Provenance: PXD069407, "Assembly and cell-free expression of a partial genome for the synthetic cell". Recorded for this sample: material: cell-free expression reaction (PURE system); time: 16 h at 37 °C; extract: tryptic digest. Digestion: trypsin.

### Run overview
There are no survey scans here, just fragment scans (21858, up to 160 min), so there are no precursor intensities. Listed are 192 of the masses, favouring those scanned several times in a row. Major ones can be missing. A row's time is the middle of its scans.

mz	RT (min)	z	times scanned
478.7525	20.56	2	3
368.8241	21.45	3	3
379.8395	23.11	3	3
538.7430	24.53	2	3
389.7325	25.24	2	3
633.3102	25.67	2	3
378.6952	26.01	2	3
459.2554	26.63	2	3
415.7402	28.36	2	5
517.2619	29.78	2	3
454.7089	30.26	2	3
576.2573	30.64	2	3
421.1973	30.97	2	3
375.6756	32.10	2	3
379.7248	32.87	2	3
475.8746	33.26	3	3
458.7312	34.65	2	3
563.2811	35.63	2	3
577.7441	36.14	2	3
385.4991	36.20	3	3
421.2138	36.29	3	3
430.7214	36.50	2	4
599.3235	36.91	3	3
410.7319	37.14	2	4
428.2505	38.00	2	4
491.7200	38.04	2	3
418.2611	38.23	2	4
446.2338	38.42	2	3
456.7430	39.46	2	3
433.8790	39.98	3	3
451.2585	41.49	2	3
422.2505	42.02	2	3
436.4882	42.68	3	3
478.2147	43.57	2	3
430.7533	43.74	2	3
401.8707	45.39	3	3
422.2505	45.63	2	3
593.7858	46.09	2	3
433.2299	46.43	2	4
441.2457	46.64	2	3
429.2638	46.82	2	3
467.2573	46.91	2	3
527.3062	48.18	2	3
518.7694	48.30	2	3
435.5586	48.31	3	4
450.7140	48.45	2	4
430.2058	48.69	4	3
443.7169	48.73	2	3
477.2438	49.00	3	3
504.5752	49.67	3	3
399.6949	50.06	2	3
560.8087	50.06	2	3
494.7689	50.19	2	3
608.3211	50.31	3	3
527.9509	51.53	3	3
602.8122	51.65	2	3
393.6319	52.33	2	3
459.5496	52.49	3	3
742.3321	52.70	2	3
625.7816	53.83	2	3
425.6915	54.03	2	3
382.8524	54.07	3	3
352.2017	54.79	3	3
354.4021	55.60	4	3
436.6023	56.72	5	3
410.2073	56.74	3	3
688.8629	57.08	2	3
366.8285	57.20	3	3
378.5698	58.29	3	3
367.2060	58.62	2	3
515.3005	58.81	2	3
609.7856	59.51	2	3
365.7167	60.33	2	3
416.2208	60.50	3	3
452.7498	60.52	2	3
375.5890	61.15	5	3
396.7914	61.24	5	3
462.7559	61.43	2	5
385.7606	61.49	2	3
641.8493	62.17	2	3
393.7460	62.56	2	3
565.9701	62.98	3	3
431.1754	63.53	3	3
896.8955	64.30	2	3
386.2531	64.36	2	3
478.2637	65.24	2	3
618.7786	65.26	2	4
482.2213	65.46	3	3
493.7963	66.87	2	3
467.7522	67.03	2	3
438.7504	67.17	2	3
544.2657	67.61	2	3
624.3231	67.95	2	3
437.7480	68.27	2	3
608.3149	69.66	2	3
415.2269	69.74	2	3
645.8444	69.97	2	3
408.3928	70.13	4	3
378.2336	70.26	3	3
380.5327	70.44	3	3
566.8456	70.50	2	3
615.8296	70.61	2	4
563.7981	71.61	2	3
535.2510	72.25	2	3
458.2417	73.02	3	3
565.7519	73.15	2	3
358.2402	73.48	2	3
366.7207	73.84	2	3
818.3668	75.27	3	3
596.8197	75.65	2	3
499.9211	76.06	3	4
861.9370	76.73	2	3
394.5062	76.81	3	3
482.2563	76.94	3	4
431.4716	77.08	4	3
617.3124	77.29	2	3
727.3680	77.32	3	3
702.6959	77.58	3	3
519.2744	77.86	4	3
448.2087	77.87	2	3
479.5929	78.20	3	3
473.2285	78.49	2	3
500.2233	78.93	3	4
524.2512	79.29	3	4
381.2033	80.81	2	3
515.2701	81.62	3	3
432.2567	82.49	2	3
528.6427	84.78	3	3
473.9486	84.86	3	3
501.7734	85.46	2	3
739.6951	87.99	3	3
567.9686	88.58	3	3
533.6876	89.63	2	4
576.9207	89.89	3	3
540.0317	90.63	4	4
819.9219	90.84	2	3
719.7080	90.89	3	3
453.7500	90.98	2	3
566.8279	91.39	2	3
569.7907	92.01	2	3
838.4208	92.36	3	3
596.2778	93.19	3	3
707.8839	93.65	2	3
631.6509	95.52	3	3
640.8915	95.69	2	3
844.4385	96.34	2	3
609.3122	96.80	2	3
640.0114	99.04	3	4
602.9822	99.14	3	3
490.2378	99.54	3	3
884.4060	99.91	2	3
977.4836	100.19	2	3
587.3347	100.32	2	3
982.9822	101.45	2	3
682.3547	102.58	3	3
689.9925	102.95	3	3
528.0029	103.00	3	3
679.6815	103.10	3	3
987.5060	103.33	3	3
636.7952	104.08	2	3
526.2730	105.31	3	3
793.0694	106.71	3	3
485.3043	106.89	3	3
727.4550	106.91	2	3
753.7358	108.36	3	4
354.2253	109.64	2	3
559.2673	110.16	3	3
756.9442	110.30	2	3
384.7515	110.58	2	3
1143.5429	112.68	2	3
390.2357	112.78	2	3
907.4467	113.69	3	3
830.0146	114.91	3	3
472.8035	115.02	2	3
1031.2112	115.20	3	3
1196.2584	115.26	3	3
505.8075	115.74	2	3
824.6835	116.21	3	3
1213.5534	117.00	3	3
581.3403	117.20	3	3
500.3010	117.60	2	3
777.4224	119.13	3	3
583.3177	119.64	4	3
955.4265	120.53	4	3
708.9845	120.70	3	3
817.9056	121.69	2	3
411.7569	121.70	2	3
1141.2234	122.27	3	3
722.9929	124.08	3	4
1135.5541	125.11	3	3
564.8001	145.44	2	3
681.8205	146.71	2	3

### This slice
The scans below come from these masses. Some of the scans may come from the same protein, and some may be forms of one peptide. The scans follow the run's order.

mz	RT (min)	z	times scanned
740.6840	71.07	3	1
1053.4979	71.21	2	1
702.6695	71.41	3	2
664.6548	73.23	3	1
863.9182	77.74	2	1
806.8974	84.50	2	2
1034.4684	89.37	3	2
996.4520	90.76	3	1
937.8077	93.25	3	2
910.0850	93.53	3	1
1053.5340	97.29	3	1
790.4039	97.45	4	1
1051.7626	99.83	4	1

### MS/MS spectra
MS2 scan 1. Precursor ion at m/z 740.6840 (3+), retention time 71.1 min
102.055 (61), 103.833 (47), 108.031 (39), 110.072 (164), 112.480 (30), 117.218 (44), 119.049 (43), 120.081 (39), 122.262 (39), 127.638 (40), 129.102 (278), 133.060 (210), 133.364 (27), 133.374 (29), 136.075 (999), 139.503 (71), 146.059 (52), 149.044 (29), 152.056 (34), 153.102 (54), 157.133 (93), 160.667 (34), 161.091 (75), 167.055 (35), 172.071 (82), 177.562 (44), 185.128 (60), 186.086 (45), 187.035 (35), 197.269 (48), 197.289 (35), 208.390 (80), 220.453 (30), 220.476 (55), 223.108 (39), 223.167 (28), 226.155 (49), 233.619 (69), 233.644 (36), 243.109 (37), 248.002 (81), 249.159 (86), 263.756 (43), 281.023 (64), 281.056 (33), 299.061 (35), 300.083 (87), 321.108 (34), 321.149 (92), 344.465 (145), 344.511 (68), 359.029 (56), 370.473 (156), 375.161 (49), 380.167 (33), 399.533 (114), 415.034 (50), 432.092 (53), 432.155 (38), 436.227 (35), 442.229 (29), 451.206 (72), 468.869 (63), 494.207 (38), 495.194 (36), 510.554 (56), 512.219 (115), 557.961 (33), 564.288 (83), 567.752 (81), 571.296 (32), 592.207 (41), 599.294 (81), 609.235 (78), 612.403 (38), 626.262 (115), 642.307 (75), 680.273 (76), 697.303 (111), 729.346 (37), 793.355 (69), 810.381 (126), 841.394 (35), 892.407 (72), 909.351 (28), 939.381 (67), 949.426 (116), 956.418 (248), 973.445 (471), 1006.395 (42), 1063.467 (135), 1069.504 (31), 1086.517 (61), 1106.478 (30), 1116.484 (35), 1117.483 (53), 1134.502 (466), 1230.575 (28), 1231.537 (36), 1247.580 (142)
Peptide call: KPTDAESYGNAIYIANHQNN
Assignment confidence: confident
Lower-ranked matches: none close
Assigned peaks:
136.075  imm. Y
973.445  y8
1134.502  b11
956.418  y8-NH3
133.060  y1
110.072  imm. H
1247.580  b12
1063.467  b10
810.381  y7
949.426  b9
512.219  y4
626.262  y5
697.303  y6
157.133  internal-AI-CO
172.071  internal-GN
567.752  b11++
609.235  y5-NH3
680.273  y6-NH3
642.307  b6
451.206  internal-ANHQ
892.407  b8
793.355  y7-NH3
102.055  imm. E
1086.517  y9
185.128  internal-AI
1117.483  b11-NH3
375.161  y3
226.155  b2
186.086  internal-NA
494.207  y4-H2O
729.346  b7
243.109  internal-QN
495.194  y4-NH3
1116.484  b11-H2O
436.227  internal-IANH
380.167  internal-NHQ
1069.504  y9-NH3
442.229  b4
1230.575  b12-NH3

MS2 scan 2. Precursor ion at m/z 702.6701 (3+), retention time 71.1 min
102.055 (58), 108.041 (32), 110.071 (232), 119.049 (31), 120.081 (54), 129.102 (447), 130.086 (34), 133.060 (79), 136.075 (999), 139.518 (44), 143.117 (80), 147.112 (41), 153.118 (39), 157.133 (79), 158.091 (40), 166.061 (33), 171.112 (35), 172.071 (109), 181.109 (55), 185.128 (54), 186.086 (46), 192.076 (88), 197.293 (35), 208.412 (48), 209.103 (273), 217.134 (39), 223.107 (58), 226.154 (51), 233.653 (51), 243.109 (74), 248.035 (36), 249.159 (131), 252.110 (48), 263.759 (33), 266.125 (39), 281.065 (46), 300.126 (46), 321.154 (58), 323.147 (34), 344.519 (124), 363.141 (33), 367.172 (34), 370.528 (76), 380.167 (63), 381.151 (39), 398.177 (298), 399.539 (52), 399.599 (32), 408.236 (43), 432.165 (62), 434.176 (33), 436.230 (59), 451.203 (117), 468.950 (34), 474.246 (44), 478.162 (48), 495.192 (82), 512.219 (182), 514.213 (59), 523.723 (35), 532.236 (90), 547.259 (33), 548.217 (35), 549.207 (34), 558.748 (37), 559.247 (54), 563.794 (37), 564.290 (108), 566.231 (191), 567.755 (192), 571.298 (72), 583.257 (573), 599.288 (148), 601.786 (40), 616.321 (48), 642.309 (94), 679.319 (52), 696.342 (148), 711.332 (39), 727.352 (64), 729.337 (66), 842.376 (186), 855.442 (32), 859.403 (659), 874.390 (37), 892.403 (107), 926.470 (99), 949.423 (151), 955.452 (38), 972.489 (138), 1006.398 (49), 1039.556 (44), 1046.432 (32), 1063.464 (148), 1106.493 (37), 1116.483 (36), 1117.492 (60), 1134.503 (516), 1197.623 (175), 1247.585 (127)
Compared with scan 1, this peptide measures about 114.04 Da lighter. The peaks in common include that scan's b7, b8, b9, b10, b11, b11++, b12 and y1. Moved by the same mass: that scan's y4 to 398.177 (y3 here), y5 to 512.219 (y4 here), y6 to 583.257 (y5 here), y7 to 696.342 (y6 here), y8 to 859.403 (y7 here).
Peptide call: KPTDAESYGNAIYIANHQN
Assignment confidence: confident
Lower-ranked matches: none close
Assigned peaks:
136.075  imm. Y
859.403  y7
583.257  y5
1134.503  b11
398.177  y3
110.071  imm. H
567.755  b11++
566.231  y5-NH3
842.376  y7-NH3
512.219  y4
949.423  b9
696.342  y6
1063.464  b10
599.288  y11-NH3++
972.489  y8
1247.585  b12
451.203  internal-ANHQ
172.071  internal-GN
892.403  b8
642.309  b6
532.236  b10++
495.192  y4-NH3
157.133  internal-AI-CO
133.060  y1
243.109  y2-H2O
729.337  b7
380.167  y3-H2O
514.213  internal-PTDAE
436.230  internal-IANH
102.055  imm. E
559.247  b11-NH3++
185.128  internal-AI
679.319  y6-NH3
226.154  b2
252.110  internal-NH
186.086  internal-NA
158.091  internal-NA-CO
266.125  internal-HQ
381.151  y3-NH3
711.332  b7-H2O
955.452  y8-NH3
558.748  b11-H2O++
874.390  b8-H2O
1116.483  b11-H2O
523.723  b10-NH3++
323.147  internal-ANH
1046.432  b10-NH3

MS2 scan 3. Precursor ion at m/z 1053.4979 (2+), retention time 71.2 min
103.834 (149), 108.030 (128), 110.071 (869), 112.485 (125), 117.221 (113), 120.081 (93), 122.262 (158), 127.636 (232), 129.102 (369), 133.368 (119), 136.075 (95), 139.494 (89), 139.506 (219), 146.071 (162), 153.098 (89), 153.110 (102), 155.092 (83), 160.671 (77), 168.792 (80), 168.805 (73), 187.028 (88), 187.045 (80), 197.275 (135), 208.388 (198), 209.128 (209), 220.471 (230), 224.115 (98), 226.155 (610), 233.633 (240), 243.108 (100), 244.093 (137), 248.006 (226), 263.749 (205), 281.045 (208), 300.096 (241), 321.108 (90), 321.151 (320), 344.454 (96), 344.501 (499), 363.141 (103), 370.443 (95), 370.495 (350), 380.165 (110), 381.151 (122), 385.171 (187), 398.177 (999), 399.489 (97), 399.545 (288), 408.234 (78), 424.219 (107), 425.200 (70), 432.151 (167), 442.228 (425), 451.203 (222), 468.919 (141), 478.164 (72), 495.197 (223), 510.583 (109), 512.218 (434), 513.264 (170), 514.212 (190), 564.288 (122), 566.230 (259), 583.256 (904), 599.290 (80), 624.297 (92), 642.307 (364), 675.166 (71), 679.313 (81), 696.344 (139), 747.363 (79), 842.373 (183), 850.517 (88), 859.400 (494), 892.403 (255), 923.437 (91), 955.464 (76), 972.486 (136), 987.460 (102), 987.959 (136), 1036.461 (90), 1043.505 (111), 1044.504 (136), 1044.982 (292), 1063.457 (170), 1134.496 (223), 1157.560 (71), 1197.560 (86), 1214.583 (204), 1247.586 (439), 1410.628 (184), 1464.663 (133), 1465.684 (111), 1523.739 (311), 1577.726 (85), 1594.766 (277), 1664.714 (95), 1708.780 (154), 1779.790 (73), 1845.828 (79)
Same neutral mass as scan 2, in a different charge state and at about the same time. Recurring here: that scan's b11, b12, y3, y4, y5, y6, y7 and y8.
Peptide call: KPTDAESYGNAIYIANHQN
Assignment confidence: confident
Lower-ranked matches: none close
Assigned peaks:
398.177  y3
583.256  y5
110.071  imm. H
226.155  b2
859.400  y7
1247.586  b12
512.218  y4
442.228  b4
642.307  b6
1523.739  b14
1044.982  prec-NH3++
1594.766  b15
566.230  y5-NH3
892.403  b8
495.197  y4-NH3
1134.496  b11
451.203  internal-ANHQ
209.128  b2-NH3
1214.583  y11
514.212  internal-PTDAE
385.171  internal-PTDA
842.373  y7-NH3
513.264  b5
1063.457  b10
696.344  y6
244.093  y2-NH3
987.959  b18++ M+1
972.486  y8
1464.663  y13
381.151  y3-NH3
380.165  y3-H2O
424.219  b4-H2O
987.460  b18++
243.108  y2-H2O
136.075  imm. Y
624.297  b12++
923.437  b17++
1197.560  y11-NH3
1577.726  b15-NH3
679.313  y6-NH3
599.290  y11-NH3++
955.464  y8-NH3
1779.790  y16
1157.560  y10
425.200  b4-NH3

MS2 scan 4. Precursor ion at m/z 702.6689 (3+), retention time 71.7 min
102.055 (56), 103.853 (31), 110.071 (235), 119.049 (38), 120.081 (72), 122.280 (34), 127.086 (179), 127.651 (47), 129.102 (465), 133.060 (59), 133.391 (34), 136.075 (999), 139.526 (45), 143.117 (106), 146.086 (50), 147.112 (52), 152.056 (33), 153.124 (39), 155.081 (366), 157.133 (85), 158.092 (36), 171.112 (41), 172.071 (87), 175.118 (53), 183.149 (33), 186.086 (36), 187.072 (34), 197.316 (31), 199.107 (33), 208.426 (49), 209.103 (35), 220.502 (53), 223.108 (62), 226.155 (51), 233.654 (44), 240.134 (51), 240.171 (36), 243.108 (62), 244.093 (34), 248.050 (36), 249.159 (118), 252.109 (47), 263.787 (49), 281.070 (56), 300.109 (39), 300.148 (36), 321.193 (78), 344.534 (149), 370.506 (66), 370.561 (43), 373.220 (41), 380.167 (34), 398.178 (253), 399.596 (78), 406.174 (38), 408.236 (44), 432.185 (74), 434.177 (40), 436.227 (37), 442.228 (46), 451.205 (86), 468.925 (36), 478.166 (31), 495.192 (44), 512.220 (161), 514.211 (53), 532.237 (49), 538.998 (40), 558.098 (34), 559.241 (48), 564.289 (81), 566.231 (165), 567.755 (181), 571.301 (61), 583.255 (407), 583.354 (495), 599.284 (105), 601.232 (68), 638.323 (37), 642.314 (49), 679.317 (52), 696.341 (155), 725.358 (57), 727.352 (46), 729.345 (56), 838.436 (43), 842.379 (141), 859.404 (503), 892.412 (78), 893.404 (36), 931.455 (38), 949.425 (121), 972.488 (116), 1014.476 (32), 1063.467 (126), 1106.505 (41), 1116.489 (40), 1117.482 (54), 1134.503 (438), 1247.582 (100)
The same precursor as scan 2. Shared peaks include scan 2's b12, y1, y3, y4, y5, y6, y7 and y8.
Peptide call: KPTDAESYGNAIYIANHQN
Assignment confidence: confident
Lower-ranked matches: none close
Assigned peaks:
136.075  imm. Y
859.404  y7
1134.503  b11
583.255  y5
398.178  y3
110.071  imm. H
567.755  b11++
566.231  y5-NH3
512.220  y4
696.341  y6
842.379  y7-NH3
1063.467  b10
949.425  b9
972.488  y8
599.284  y11-NH3++
1247.582  b12
172.071  internal-GN
451.205  internal-ANHQ
243.108  y2-H2O
133.060  y1
102.055  imm. E
729.345  b7
1117.482  b11-NH3
514.211  internal-PTDAE
679.317  y6-NH3
226.155  b2
642.314  b6
532.237  b10++
559.241  b11-NH3++
252.109  internal-NH
442.228  b4
495.192  y4-NH3
171.112  internal-PT-CO
1106.505  a11
1116.489  b11-H2O
406.174  internal-YGNA
436.227  internal-IANH
186.086  internal-NA
158.092  internal-NA-CO
380.167  y3-H2O
244.093  y2-NH3
187.072  internal-DA
199.107  internal-PT

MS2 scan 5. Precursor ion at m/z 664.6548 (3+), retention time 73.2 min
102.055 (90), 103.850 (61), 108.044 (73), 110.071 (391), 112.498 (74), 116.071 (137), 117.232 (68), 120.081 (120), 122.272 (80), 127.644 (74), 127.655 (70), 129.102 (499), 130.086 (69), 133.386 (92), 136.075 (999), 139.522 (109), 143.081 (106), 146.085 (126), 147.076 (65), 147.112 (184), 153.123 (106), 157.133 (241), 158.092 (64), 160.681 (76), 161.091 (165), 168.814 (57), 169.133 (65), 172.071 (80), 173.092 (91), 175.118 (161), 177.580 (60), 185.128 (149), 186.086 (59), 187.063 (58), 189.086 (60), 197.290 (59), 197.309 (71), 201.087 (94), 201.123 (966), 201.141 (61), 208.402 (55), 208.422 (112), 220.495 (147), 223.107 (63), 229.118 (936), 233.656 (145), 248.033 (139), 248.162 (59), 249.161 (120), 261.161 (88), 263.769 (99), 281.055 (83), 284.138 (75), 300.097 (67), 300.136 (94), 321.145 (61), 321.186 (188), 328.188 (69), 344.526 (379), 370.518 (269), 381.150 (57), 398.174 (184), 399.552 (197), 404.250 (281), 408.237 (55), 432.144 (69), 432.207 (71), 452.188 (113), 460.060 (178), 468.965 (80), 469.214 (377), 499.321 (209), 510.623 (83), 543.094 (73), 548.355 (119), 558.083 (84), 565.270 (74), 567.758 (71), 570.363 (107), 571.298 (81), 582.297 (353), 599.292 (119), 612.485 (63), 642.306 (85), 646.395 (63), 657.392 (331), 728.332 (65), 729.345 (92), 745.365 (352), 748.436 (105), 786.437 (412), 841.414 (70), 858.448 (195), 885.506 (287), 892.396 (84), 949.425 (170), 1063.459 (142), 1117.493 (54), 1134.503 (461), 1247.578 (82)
Compared with scan 3, this peptide measures about 114.04 Da lighter. Recurring here: scan 3's b6, b8, b10, b11 and b12. Moved by the same mass: that scan's y3 to 284.138 (y2 here), y4 to 398.174 (y3 here), y5 to 469.214 (y4 here), y6 to 582.297 (y5 here), y7 to 745.365 (y6 here).
Peptide call: KPTDAESYGNAIYIANHQ
Assignment confidence: confident
Lower-ranked matches: none close
Assigned peaks:
136.075  imm. Y
1134.503  b11
110.071  imm. H
469.214  y4
582.297  y5
745.365  y6
858.448  y7
398.174  y3
949.425  b9
1063.459  b10
452.188  y4-NH3
729.345  b7
102.055  imm. E
642.306  b6
892.396  b8
1247.578  b12
284.138  y2
565.270  y5-NH3
567.758  b11++
841.414  y7-NH3
728.332  y6-NH3
147.076  y1
381.150  y3-NH3
1117.493  b11-NH3

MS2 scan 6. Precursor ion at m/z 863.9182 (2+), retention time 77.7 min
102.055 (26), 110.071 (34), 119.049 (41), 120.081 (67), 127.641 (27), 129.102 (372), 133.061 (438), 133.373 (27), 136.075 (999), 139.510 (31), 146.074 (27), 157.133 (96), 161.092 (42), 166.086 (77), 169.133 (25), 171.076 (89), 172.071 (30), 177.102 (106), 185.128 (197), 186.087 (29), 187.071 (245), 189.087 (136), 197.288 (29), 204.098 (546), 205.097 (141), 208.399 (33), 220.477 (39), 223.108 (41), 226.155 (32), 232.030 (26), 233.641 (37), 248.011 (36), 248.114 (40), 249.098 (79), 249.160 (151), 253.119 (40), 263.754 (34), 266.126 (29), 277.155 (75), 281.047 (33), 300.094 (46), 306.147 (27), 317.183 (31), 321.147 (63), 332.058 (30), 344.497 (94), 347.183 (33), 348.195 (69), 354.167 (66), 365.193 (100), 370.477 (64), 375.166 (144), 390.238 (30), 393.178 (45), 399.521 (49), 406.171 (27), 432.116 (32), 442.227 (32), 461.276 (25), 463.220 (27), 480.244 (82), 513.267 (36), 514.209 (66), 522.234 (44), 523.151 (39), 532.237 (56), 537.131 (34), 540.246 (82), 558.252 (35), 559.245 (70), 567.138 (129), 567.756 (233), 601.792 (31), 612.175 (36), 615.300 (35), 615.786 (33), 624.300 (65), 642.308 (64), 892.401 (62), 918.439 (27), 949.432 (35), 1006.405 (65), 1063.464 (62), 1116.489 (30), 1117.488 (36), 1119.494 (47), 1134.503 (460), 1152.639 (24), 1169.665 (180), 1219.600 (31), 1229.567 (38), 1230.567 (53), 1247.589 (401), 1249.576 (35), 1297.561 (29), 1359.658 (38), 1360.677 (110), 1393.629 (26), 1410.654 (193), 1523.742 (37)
Compared with scan 5, this peptide measures about 265.12 Da lighter. The peaks in common include that scan's b6, b8, b9, b10, b11, b11++ and b12. Moved by the same mass: that scan's y4 to 204.098 (y2 here), y5 to 317.183 (y3 here), y6 to 480.244 (y4 here).
Peptide call: KPTDAESYGNAIYIAN
Assignment confidence: confident
Lower-ranked matches: none close
Assigned peaks:
136.075  imm. Y
204.098  y2
1134.503  b11
133.061  y1
1247.589  b12
187.071  y2-NH3
567.756  b11++
185.128  internal-AI
1410.654  b13
249.160  internal-IY-CO
157.133  internal-AI-CO
480.244  y4
277.155  internal-IY
559.245  b11-NH3++
624.300  b12++
642.308  b6
892.401  b8
1063.464  b10
532.237  b10++
1230.567  b12-NH3
1229.567  b12-H2O
1523.742  b14
513.267  b5
1117.488  b11-NH3
615.300  b12-H2O++
949.432  b9
615.786  b12-NH3++
442.227  b4
226.155  b2
1219.600  a12
317.183  y3
1116.489  b11-H2O
172.071  internal-GN
390.238  internal-IYI
186.087  y2-H2O
463.220  y4-NH3
406.171  internal-YGNA
1393.629  b13-NH3
102.055  imm. E
461.276  internal-AIYI

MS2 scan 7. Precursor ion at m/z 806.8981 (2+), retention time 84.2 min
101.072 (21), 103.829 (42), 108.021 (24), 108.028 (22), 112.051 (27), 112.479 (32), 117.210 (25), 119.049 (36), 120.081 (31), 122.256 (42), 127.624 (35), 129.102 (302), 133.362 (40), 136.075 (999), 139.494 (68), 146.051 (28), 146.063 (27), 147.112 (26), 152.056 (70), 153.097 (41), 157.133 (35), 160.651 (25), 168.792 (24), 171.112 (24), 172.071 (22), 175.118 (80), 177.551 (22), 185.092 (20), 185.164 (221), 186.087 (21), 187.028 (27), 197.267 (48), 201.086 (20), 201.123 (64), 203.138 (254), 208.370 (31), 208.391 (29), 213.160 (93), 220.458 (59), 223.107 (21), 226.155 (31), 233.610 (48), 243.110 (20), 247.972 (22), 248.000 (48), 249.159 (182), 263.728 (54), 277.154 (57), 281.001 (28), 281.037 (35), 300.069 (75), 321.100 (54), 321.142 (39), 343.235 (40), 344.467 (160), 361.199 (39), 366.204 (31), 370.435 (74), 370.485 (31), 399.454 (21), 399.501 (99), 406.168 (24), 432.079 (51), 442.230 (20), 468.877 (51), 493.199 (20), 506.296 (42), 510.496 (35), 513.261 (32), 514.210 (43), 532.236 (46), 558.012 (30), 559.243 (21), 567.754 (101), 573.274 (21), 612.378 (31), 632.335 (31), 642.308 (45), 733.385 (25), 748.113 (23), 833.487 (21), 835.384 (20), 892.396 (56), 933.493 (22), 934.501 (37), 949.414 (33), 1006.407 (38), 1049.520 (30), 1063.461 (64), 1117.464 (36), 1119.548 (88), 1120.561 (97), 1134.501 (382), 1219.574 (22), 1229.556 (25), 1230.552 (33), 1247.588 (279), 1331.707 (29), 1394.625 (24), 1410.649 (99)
Relative to scan 6, this peptide measures about 114.04 Da lighter. Shared peaks include that scan's b8, b9, b10, b10++, b11, b11++, b12 and b13. Shifted by that mass: scan 6's y3 to 203.138 (y2 here), y4 to 366.204 (y3 here).
Peptide call: KPTDAESYGNAIYIA
Assignment confidence: confident
Lower-ranked matches: none close
Assigned peaks:
136.075  imm. Y
1134.501  b11
1247.588  b12
203.138  y2
249.159  internal-IY-CO
567.754  b11++
1410.649  b13
1063.461  b10
277.154  internal-IY
892.396  b8
532.236  b10++
642.308  b6
514.210  internal-PTDAE
1117.464  b11-NH3
1230.552  b12-NH3
949.414  b9
513.261  b5
226.155  b2
366.204  y3
1229.556  b12-H2O
406.168  internal-YGNA
172.071  internal-GN
559.243  b11-NH3++
186.087  internal-NA
243.110  internal-GNA
201.086  internal-AE
442.230  b4

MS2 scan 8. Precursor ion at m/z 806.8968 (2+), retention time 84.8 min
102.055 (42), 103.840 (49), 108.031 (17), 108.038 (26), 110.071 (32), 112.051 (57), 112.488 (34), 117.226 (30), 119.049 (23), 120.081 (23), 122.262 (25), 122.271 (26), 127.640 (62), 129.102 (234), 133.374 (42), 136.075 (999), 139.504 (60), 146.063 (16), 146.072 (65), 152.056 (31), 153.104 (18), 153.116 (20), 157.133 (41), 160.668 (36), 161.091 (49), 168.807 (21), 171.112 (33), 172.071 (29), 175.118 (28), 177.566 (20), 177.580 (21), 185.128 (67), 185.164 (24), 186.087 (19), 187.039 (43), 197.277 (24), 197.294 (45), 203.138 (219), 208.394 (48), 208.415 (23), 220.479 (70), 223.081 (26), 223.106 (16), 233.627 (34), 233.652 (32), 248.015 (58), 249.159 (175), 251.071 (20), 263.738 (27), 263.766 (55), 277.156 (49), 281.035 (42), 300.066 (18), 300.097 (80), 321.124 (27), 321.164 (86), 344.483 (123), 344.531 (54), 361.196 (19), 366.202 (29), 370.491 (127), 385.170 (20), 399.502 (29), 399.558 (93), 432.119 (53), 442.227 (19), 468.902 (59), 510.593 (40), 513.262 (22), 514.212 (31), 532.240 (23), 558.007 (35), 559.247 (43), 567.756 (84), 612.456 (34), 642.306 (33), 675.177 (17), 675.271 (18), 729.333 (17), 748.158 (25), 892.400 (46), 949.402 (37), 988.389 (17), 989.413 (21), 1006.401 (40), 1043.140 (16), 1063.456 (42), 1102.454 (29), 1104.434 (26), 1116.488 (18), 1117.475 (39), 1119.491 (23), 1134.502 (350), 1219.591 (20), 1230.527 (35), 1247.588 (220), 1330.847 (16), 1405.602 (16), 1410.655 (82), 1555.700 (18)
Same precursor as scan 7. Shared peaks include scan 7's b10, b10++, b11, b11++, b12, b13, y2 and y3.
Peptide call: KPTDAESYGNAIYIA
Assignment confidence: confident
Lower-ranked matches: none close
Assigned peaks:
136.075  imm. Y
1134.502  b11
1247.588  b12
203.138  y2
567.756  b11++
1410.655  b13
185.128  y2-H2O
892.400  b8
559.247  b11-NH3++
102.055  imm. E
1063.456  b10
1117.475  b11-NH3
642.306  b6
514.212  internal-PTDAE
172.071  internal-GN
366.202  y3
532.240  b10++
513.262  b5
1219.591  a12
385.170  internal-PTDA
442.227  b4
186.087  internal-NA
1116.488  b11-H2O
729.333  b7

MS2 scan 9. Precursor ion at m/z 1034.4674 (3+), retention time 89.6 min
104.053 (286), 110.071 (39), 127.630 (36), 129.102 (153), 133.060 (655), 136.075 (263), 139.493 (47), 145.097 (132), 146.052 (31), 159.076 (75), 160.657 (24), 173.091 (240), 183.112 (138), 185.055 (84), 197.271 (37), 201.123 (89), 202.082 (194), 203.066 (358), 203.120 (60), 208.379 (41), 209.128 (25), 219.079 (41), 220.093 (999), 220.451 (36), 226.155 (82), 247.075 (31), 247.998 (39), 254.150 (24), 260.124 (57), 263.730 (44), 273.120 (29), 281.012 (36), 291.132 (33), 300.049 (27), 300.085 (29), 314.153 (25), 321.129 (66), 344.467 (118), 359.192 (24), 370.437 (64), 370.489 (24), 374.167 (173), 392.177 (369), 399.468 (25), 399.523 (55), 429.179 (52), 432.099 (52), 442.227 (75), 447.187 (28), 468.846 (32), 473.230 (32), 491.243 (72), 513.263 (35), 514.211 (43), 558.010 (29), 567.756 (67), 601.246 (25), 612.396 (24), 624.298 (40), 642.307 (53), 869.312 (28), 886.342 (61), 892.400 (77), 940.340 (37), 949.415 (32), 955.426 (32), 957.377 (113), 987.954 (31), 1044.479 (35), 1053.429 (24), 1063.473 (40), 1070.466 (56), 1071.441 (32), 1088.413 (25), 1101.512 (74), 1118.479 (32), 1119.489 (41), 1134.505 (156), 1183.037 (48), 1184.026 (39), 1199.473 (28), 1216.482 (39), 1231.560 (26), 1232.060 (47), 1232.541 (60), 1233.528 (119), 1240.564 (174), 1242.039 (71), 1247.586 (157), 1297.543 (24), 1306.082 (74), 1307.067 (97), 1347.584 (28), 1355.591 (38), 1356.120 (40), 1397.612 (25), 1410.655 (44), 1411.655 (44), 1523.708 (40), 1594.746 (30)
Compared with scan 1, the neutral mass is about 881.35 Da heavier. Shared peaks include scan 1's b6, b8, b9, b10, b11, b11++, b12 and y1.
Peptide call: KPTDAESYGNAIYIANHQNNYDMVTASN
Assignment confidence: confident
Lower-ranked matches: none close
Assigned peaks:
220.093  y2
133.060  y1
392.177  y4
203.066  y2-NH3
104.053  imm. M
136.075  imm. Y
173.091  internal-TA
202.082  y2-H2O
1240.564  b22++
374.167  y4-H2O
1247.586  b12
1134.505  b11
183.112  internal-VT-H2O
145.097  internal-TA-CO
201.123  internal-VT
226.155  b2
892.400  b8
159.076  internal-AS
442.227  b4
1101.512  b20++
1306.082  b23++
491.243  y5
567.756  b11++
260.124  internal-TAS
642.307  b6
1183.037  b21++
1232.060  b22-NH3++
1411.655  b13 M+1
1410.655  b13
514.211  internal-PTDAE
219.079  internal-DM-CO
1063.473  b10
1523.708  b14
624.298  b12++
110.071  imm. H
1355.591  b24++
1044.479  b19++
513.263  b5
291.132  y3
949.415  b9
473.230  y5-H2O
247.075  internal-DM
1594.746  b15
273.120  y3-H2O
447.187  internal-DMVT
1231.560  b22-H2O++
1397.612  b25-NH3++
601.246  internal-PTDAES
209.128  b2-NH3
1297.543  b23-NH3++
359.192  internal-VTAS

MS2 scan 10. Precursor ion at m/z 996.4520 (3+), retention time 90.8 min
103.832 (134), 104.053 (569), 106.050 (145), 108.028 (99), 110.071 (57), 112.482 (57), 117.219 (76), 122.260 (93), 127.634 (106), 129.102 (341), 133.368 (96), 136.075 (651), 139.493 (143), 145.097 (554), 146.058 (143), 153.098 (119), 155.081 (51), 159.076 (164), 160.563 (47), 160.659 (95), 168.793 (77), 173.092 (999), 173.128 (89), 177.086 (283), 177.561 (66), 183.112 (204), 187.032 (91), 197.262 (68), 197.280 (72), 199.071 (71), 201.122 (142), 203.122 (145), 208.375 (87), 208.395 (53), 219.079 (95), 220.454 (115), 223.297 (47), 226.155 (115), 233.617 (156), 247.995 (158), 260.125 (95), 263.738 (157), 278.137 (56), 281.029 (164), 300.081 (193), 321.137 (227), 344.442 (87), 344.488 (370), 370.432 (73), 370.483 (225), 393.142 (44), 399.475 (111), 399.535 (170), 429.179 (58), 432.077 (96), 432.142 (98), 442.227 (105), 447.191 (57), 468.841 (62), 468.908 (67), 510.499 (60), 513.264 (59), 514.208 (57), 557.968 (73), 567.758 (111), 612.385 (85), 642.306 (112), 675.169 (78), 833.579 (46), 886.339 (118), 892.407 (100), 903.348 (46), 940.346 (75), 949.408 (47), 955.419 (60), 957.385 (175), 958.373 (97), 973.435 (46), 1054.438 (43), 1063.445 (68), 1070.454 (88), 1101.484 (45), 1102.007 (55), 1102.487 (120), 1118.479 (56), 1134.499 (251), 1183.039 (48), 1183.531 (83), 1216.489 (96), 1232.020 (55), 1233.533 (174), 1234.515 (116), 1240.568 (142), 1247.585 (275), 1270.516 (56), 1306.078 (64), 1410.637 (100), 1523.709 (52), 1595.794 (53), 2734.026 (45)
Compared with scan 9, this peptide measures about 114.05 Da lighter. Recurring here: that scan's b11, b11++, b12, b13, b14, b21++, b22++ and b23++. Shifted by that mass: that scan's y2 to 106.050 (y1 here), y3 to 177.086 (y2 here), y4 to 278.137 (y3 here).
Peptide call: KPTDAESYGNAIYIANHQNNYDMVTAS
Assignment confidence: confident
Lower-ranked matches: none close
Assigned peaks:
136.075  imm. Y
104.053  imm. M
177.086  y2
1247.585  b12
1134.499  b11
159.076  y2-H2O
106.050  y1
1240.568  b22++
226.155  b2
642.306  b6
567.758  b11++
442.227  b4
1410.637  b13
892.407  b8
260.125  y3-H2O
1183.531  b21++ M+1
1063.445  b10
1306.078  b23++
513.264  b5
514.208  internal-PTDAE
110.071  imm. H
447.191  internal-DMVT
278.137  y3
1232.020  b22-NH3++
1523.709  b14
1183.039  b21++
949.408  b9

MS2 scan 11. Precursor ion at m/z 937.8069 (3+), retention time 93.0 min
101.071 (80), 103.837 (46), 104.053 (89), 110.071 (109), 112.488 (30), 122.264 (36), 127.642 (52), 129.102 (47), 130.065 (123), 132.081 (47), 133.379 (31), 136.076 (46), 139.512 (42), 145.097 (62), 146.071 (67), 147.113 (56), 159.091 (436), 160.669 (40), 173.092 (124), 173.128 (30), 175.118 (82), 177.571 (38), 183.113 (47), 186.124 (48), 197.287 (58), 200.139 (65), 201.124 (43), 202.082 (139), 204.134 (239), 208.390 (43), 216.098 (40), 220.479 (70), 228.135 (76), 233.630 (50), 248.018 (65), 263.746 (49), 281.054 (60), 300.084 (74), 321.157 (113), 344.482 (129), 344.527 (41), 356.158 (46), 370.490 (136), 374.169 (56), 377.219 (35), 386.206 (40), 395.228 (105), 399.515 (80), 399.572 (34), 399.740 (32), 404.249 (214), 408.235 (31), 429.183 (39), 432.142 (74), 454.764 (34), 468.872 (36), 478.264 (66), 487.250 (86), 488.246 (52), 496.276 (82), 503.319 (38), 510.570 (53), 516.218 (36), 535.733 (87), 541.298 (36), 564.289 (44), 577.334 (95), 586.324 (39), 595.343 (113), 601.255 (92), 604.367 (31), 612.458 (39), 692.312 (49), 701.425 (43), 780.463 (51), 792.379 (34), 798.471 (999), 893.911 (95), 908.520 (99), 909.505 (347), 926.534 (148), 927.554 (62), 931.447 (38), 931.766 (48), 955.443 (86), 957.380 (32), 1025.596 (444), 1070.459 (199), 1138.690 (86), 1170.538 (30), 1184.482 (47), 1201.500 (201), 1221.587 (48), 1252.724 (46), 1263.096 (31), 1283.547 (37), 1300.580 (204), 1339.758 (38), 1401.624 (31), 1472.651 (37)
Peptide call: IANHQNNYDMVTASNIVQPPTVTVGK
Assignment confidence: confident
Lower-ranked matches: none close
Assigned peaks:
798.471  y8
1025.596  y10
909.505  y9-NH3
204.134  y2
404.249  y4
1300.580  b11
1201.500  b10
1070.459  b9
926.534  y9
202.082  internal-SN
173.092  internal-TA
595.343  internal-PPTVTV
110.071  imm. H
395.228  internal-PPTV
908.520  y9-H2O
893.911  b16++
601.255  b10++
104.053  imm. M
535.733  b9++
1138.690  y11
955.443  b8
496.276  internal-PPTVT
101.071  imm. Q
228.135  internal-NI
200.139  internal-NI-CO
145.097  internal-TA-CO
147.113  y1
374.169  internal-TASN
780.463  y8-H2O
692.312  b12-H2O++
186.124  y2-H2O
129.102  y1-H2O
1184.482  b10-NH3
183.113  internal-VT-H2O
136.076  imm. Y
1252.724  y12
564.289  b5
701.425  y7
201.124  internal-VT
386.206  internal-ASNI
503.319  y5
1339.758  y13
1283.547  b11-NH3
1472.651  b13
792.379  b7
454.764  y9-H2O++
399.740  y8++
1401.624  b12
604.367  y6
173.128  internal-VT-CO

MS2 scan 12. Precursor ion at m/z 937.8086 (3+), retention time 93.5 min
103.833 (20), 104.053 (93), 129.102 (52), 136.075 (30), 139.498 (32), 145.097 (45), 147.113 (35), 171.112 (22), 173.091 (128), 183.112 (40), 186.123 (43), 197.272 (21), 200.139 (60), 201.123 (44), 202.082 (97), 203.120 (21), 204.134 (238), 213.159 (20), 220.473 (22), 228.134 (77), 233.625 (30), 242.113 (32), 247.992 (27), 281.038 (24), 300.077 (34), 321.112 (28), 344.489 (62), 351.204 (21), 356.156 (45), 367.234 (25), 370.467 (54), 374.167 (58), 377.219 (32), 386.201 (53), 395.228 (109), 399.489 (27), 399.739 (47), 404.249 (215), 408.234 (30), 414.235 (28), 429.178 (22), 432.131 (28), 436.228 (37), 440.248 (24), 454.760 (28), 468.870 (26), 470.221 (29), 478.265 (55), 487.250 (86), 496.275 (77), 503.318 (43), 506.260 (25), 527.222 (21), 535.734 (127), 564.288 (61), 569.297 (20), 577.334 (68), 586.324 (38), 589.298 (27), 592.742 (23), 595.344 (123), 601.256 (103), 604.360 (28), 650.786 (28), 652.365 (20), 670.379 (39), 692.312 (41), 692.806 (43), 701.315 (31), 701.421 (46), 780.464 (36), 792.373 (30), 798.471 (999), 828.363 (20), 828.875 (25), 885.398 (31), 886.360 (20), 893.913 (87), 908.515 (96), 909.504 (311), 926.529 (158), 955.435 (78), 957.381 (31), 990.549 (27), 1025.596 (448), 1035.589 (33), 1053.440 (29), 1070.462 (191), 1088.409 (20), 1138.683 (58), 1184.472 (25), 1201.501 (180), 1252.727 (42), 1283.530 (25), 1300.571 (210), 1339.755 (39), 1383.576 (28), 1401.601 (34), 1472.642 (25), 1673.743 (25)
Same precursor as scan 11. Recurring here: that scan's y7, y8, y8++, y9, y10, y11, y12 and y13.
Peptide call: IANHQNNYDMVTASNIVQPPTVTVGK
Assignment confidence: confident
Lower-ranked matches: none close
Assigned peaks:
798.471  y8
1025.596  y10
909.504  y9-NH3
204.134  y2
404.249  y4
1300.571  b11
1070.462  b9
1201.501  b10
926.529  y9
173.091  internal-TA
535.734  b9++
595.344  internal-PPTVTV
395.228  internal-PPTV
601.256  b10++
202.082  internal-SN
908.515  y9-H2O
104.053  imm. M
893.913  b16++
955.435  b8
496.275  internal-PPTVT
228.134  internal-NI
564.288  b5
200.139  internal-NI-CO
374.167  internal-TASN
1138.683  y11
386.201  internal-ASNI
129.102  y1-H2O
399.739  y8++
701.421  y7
145.097  internal-TA-CO
201.123  internal-VT
186.123  y2-H2O
692.806  b12-NH3++
503.318  y5
1252.727  y12
692.312  b12-H2O++
183.112  internal-VT-H2O
670.379  y13++
1339.755  y13
436.228  b4
780.464  y8-H2O
147.113  y1
701.315  b12++
885.398  b16-NH3++
408.234  a4
792.373  b7
136.075  imm. Y
1053.440  b9-NH3
650.786  b11++
604.360  y6
454.760  y9-H2O++
414.235  internal-SNIV
1184.472  b10-NH3
1472.642  b13
1673.743  b15
592.742  b10-NH3++
527.222  b9-NH3++
213.159  internal-IV
828.363  b15-H2O++

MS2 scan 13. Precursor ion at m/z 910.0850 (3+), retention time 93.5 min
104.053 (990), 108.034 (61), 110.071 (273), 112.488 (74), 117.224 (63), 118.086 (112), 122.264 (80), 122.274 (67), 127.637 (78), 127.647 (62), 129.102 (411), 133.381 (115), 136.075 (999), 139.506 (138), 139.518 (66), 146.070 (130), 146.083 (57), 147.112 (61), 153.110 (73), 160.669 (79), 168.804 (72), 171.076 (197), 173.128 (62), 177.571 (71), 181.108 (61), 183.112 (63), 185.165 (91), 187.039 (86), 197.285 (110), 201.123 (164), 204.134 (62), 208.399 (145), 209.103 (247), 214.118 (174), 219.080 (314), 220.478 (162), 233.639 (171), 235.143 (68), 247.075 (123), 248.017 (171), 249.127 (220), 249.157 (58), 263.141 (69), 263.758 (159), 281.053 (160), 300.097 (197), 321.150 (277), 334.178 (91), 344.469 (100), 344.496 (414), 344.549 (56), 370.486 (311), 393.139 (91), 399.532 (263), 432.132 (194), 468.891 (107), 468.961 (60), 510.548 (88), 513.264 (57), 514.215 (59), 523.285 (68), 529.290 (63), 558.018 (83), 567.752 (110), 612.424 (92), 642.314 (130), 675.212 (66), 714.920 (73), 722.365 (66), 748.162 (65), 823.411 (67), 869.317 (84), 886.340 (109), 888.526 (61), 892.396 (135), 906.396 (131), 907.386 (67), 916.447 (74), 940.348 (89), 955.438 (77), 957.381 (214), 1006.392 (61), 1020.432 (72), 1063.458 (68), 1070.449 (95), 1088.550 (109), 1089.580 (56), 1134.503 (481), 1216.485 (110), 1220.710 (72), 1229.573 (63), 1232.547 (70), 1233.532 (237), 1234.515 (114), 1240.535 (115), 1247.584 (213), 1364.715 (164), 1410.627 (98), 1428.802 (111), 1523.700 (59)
Relative to scan 10, the neutral mass is about 259.10 Da lighter. The peaks in common include scan 10's b6, b8, b10, b11, b11++, b12, b13 and b14.
Peptide call: KPTDAESYGNAIYIANHQNNYDMV
Assignment confidence: probable
Lower-ranked matches: none close
Assigned peaks:
136.075  imm. Y
104.053  imm. M
1134.503  b11
110.071  imm. H
249.127  y2
1247.584  b12
892.396  b8
642.314  b6
1240.535  b22++
118.086  y1
567.752  b11++
1410.627  b13
393.139  internal-NYD
1020.432  y8
1063.458  b10
1229.573  b12-H2O
1523.700  b14
514.215  internal-PTDAE
513.264  b5

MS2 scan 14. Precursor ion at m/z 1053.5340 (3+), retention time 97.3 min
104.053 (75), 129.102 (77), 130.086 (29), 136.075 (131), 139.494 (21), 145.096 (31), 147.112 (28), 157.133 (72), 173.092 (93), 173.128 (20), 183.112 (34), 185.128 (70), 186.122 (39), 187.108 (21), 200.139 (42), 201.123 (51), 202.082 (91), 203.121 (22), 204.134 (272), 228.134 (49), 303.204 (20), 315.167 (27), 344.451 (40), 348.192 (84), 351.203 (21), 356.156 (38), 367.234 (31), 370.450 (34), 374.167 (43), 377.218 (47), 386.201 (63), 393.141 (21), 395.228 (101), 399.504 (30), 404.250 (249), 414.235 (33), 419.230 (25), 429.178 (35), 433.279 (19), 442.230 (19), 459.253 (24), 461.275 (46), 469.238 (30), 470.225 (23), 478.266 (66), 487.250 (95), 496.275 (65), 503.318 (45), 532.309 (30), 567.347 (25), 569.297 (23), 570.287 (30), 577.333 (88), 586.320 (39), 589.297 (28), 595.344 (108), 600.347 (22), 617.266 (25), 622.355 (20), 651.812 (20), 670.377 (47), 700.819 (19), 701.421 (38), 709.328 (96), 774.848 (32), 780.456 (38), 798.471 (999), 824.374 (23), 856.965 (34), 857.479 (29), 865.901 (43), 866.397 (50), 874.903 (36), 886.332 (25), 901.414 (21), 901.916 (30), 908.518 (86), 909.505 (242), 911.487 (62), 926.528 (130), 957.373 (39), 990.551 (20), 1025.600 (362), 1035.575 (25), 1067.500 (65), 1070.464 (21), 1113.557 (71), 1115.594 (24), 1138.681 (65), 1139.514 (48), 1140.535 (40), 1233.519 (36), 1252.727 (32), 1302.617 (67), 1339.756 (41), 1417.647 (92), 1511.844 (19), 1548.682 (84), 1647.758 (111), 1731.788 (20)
Compared with scan 12, this peptide measures about 347.18 Da heavier. The peaks in common include that scan's y7, y8, y9, y10, y11, y12, y13 and y13++. Moved by the same mass, divided by the ion's charge: scan 12's b8 to 1302.617 (b11 here), b9 to 1417.647 (b12 here), b9++ to 709.328 (b12++ here), b10 to 1548.682 (b13 here), b10++ to 774.848 (b13++ here).
Peptide call: AIYIANHQNNYDMVTASNIVQPPTVTVGK
Assignment confidence: confident
Lower-ranked matches: none close
Assigned peaks:
798.471  y8
1025.600  y10
204.134  y2
404.250  y4
909.505  y9-NH3
136.075  imm. Y
926.528  y9
1647.758  b14
595.344  internal-PPTVTV
395.228  internal-PPTV
709.328  b12++
173.092  internal-TA
1417.647  b12
202.082  internal-SN
908.518  y9-H2O
1548.682  b13
348.192  b3
129.102  y1-H2O
104.053  imm. M
157.133  a2
185.128  b2
1302.617  b11
1067.500  b19++
1138.681  y11
496.275  internal-PPTVT
386.201  internal-ASNI
201.123  internal-VT
866.397  b15-NH3++
228.134  internal-NI
670.377  y13++
461.275  b4
503.318  y5
374.167  internal-TASN
865.901  b15-H2O++
200.139  internal-NI-CO
1339.756  y13
186.122  y2-H2O
701.421  y7
780.456  y8-H2O
874.903  b15++
183.112  internal-VT-H2O
414.235  internal-SNIV
1252.727  y12
774.848  b13++
145.096  internal-TA-CO
901.916  b16-NH3++
532.309  b5
570.287  b10++
130.086  y1-NH3
147.112  y1
315.167  internal-SNI
824.374  b14++
901.414  b16-H2O++
393.141  internal-NYD
187.108  y2-NH3
303.204  y3
651.812  b11++
1731.788  b15-NH3
173.128  internal-VT-CO
1511.844  y15
433.279  a4
700.819  b12-NH3++

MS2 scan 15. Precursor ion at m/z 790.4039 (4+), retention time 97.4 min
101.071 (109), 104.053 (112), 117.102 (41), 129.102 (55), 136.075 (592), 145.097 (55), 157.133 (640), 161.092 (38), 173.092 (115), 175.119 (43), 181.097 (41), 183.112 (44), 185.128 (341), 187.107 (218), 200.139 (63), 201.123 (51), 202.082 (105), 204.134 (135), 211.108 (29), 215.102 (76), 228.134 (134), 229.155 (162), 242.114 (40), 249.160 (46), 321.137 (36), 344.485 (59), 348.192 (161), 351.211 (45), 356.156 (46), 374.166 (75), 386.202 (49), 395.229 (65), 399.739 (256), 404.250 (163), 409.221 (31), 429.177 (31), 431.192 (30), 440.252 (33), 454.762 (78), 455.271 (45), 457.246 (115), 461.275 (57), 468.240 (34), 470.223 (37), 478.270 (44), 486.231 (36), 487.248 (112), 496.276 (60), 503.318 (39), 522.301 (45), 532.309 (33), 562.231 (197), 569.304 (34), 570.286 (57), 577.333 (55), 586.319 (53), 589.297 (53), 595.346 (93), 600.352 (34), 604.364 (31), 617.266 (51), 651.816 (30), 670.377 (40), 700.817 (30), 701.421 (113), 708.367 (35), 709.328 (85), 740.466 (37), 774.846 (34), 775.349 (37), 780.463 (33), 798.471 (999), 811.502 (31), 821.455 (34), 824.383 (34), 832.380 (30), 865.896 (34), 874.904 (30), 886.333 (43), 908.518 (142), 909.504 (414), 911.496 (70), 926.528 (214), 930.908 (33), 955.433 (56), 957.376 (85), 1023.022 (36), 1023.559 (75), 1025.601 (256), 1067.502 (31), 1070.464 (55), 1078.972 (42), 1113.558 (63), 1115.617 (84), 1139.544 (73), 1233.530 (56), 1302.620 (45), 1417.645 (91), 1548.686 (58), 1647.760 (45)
The same neutral mass as scan 14, in a different charge state and at about the same time. Shared peaks include scan 14's y2, y4, y5, y7, y8, y9, y10 and y13++.
Peptide call: AIYIANHQNNYDMVTASNIVQPPTVTVGK
Assignment confidence: confident
Lower-ranked matches: none close
Assigned peaks:
798.471  y8
157.133  a2
136.075  imm. Y
909.504  y9-NH3
185.128  b2
399.739  y8++
1025.601  y10
187.107  y2-NH3
926.528  y9
404.250  y4
348.192  b3
908.518  y9-H2O
204.134  y2
228.134  internal-NI
173.092  internal-TA
701.421  y7
104.053  imm. M
101.071  imm. Q
202.082  internal-SN
595.346  internal-PPTVTV
1417.645  b12
709.328  b12++
454.762  y9-H2O++
374.166  internal-TASN
395.229  internal-PPTV
200.139  internal-NI-CO
496.276  internal-PPTVT
1548.686  b13
570.286  b10++
461.275  b4
129.102  y1-H2O
145.097  internal-TA-CO
201.123  internal-VT
386.202  internal-ASNI
351.211  y7++
1302.620  b11
1647.760  b14
183.112  internal-VT-H2O
670.377  y13++
503.318  y5
775.349  b13++ M+1
824.383  b14++
865.896  b15-H2O++
774.846  b13++
532.309  b5
780.463  y8-H2O
604.364  y6
1067.502  b19++
874.904  b15++
700.817  b12-NH3++
651.816  b11++

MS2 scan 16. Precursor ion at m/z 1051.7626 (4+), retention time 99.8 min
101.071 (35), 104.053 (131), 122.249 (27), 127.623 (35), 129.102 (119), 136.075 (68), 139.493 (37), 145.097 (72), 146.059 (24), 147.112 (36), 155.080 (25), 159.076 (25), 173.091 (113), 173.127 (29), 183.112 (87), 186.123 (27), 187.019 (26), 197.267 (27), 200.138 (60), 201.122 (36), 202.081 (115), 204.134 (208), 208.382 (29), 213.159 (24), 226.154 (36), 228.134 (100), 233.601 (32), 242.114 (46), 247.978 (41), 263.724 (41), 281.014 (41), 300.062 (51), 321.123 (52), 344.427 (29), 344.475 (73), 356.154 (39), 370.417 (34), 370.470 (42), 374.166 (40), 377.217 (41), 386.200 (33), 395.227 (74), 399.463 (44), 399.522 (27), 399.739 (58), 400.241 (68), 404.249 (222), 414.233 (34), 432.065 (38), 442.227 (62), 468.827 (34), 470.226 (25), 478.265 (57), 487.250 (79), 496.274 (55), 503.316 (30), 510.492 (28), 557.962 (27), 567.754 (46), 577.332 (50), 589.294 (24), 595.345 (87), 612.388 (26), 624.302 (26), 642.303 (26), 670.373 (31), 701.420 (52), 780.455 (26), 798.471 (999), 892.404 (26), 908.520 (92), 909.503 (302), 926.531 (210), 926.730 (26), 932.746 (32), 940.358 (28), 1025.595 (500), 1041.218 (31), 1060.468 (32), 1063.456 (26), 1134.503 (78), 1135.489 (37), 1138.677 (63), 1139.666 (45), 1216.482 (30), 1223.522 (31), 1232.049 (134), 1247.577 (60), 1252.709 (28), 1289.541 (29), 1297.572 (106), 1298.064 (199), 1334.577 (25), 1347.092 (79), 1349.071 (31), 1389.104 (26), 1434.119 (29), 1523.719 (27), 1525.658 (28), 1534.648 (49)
Peptide call: KPTDAESYGNAIYIANHQNN[-17.0265]YDMVTASNIVQPPTVTVGK
Assignment confidence: unlikely
Lower-ranked matches: KPTDAESYGNAIYIAN[-17.0265]HQNNYDMVTASNIVQPPTVTVGK, unlikely; KPTDAESYGNAIYIANHQN[-17.0265]NYDMVTASNIVQPPTVTVGK, unlikely
These differ only in where the modification sits.
Assigned peaks (top candidate):
798.471  y8
1025.595  y10
909.503  y9-NH3
404.249  y4
926.531  y9
204.134  y2
1298.064  b23++ M+1
1232.049  b22++
104.053  imm. M
129.102  y1-H2O
202.081  internal-SN
173.091  internal-TA
1297.572  b23++
228.134  internal-NI
908.520  y9-H2O
183.112  internal-VT-H2O
595.345  internal-PPTVTV
1347.092  b24++
1134.503  b11
395.227  internal-PPTV
145.097  internal-TA-CO
136.075  imm. Y
1138.677  y11
442.227  b4
1247.577  b12
200.138  internal-NI-CO
399.739  y8++
496.274  internal-PPTVT
701.420  y7
567.754  b11++
374.166  internal-TASN
201.122  internal-VT
147.112  y1
226.154  b2
101.071  imm. Q
414.233  a4
386.200  internal-ASNI
1060.468  b29+++
670.373  y13++
1223.522  b22-NH3++
503.316  y5
173.127  internal-VT-CO
1252.709  y12
186.123  y2-H2O
1523.719  b14
892.404  b8
1389.104  b25-NH3++
624.302  b12++
642.303  b6
780.455  y8-H2O
1063.456  b10
159.076  internal-AS
155.080  internal-TA-H2O
213.159  internal-IV

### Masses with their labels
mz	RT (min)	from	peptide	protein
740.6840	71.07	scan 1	KPTDAESYGNAIYIANHQNN	plsC
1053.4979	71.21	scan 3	KPTDAESYGNAIYIANHQN	plsC
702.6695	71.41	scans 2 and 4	KPTDAESYGNAIYIANHQN	plsC
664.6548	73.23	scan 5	KPTDAESYGNAIYIANHQ	plsC
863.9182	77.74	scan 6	KPTDAESYGNAIYIAN	plsC
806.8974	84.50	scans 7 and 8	KPTDAESYGNAIYIA	plsC
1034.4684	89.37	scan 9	KPTDAESYGNAIYIANHQNNYDMVTASN	plsC
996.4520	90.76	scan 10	KPTDAESYGNAIYIANHQNNYDMVTAS	plsC
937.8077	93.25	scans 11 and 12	IANHQNNYDMVTASNIVQPPTVTVGK	plsC
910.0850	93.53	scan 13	KPTDAESYGNAIYIANHQNNYDMV	plsC
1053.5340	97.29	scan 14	AIYIANHQNNYDMVTASNIVQPPTVTVGK	plsC
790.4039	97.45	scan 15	AIYIANHQNNYDMVTASNIVQPPTVTVGK	plsC
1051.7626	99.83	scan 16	KPTDAESYGNAIYIANHQNN[-17.0265]YDMVTASNIVQPPTVTVGK (only a guess)	plsC, if the peptide is right

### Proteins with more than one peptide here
- Scans 1, 2, 3, 4, 5, 6, 7, 8, 9, 10, 11, 12, 13, 14 and 15: 10 peptides of 1-acyl-sn-glycerol-3-phosphate acyltransferase (plsC, P26647, Escherichia coli). These scans cover residues 57-95 of its 245 residues. Scan 16 may belong here too.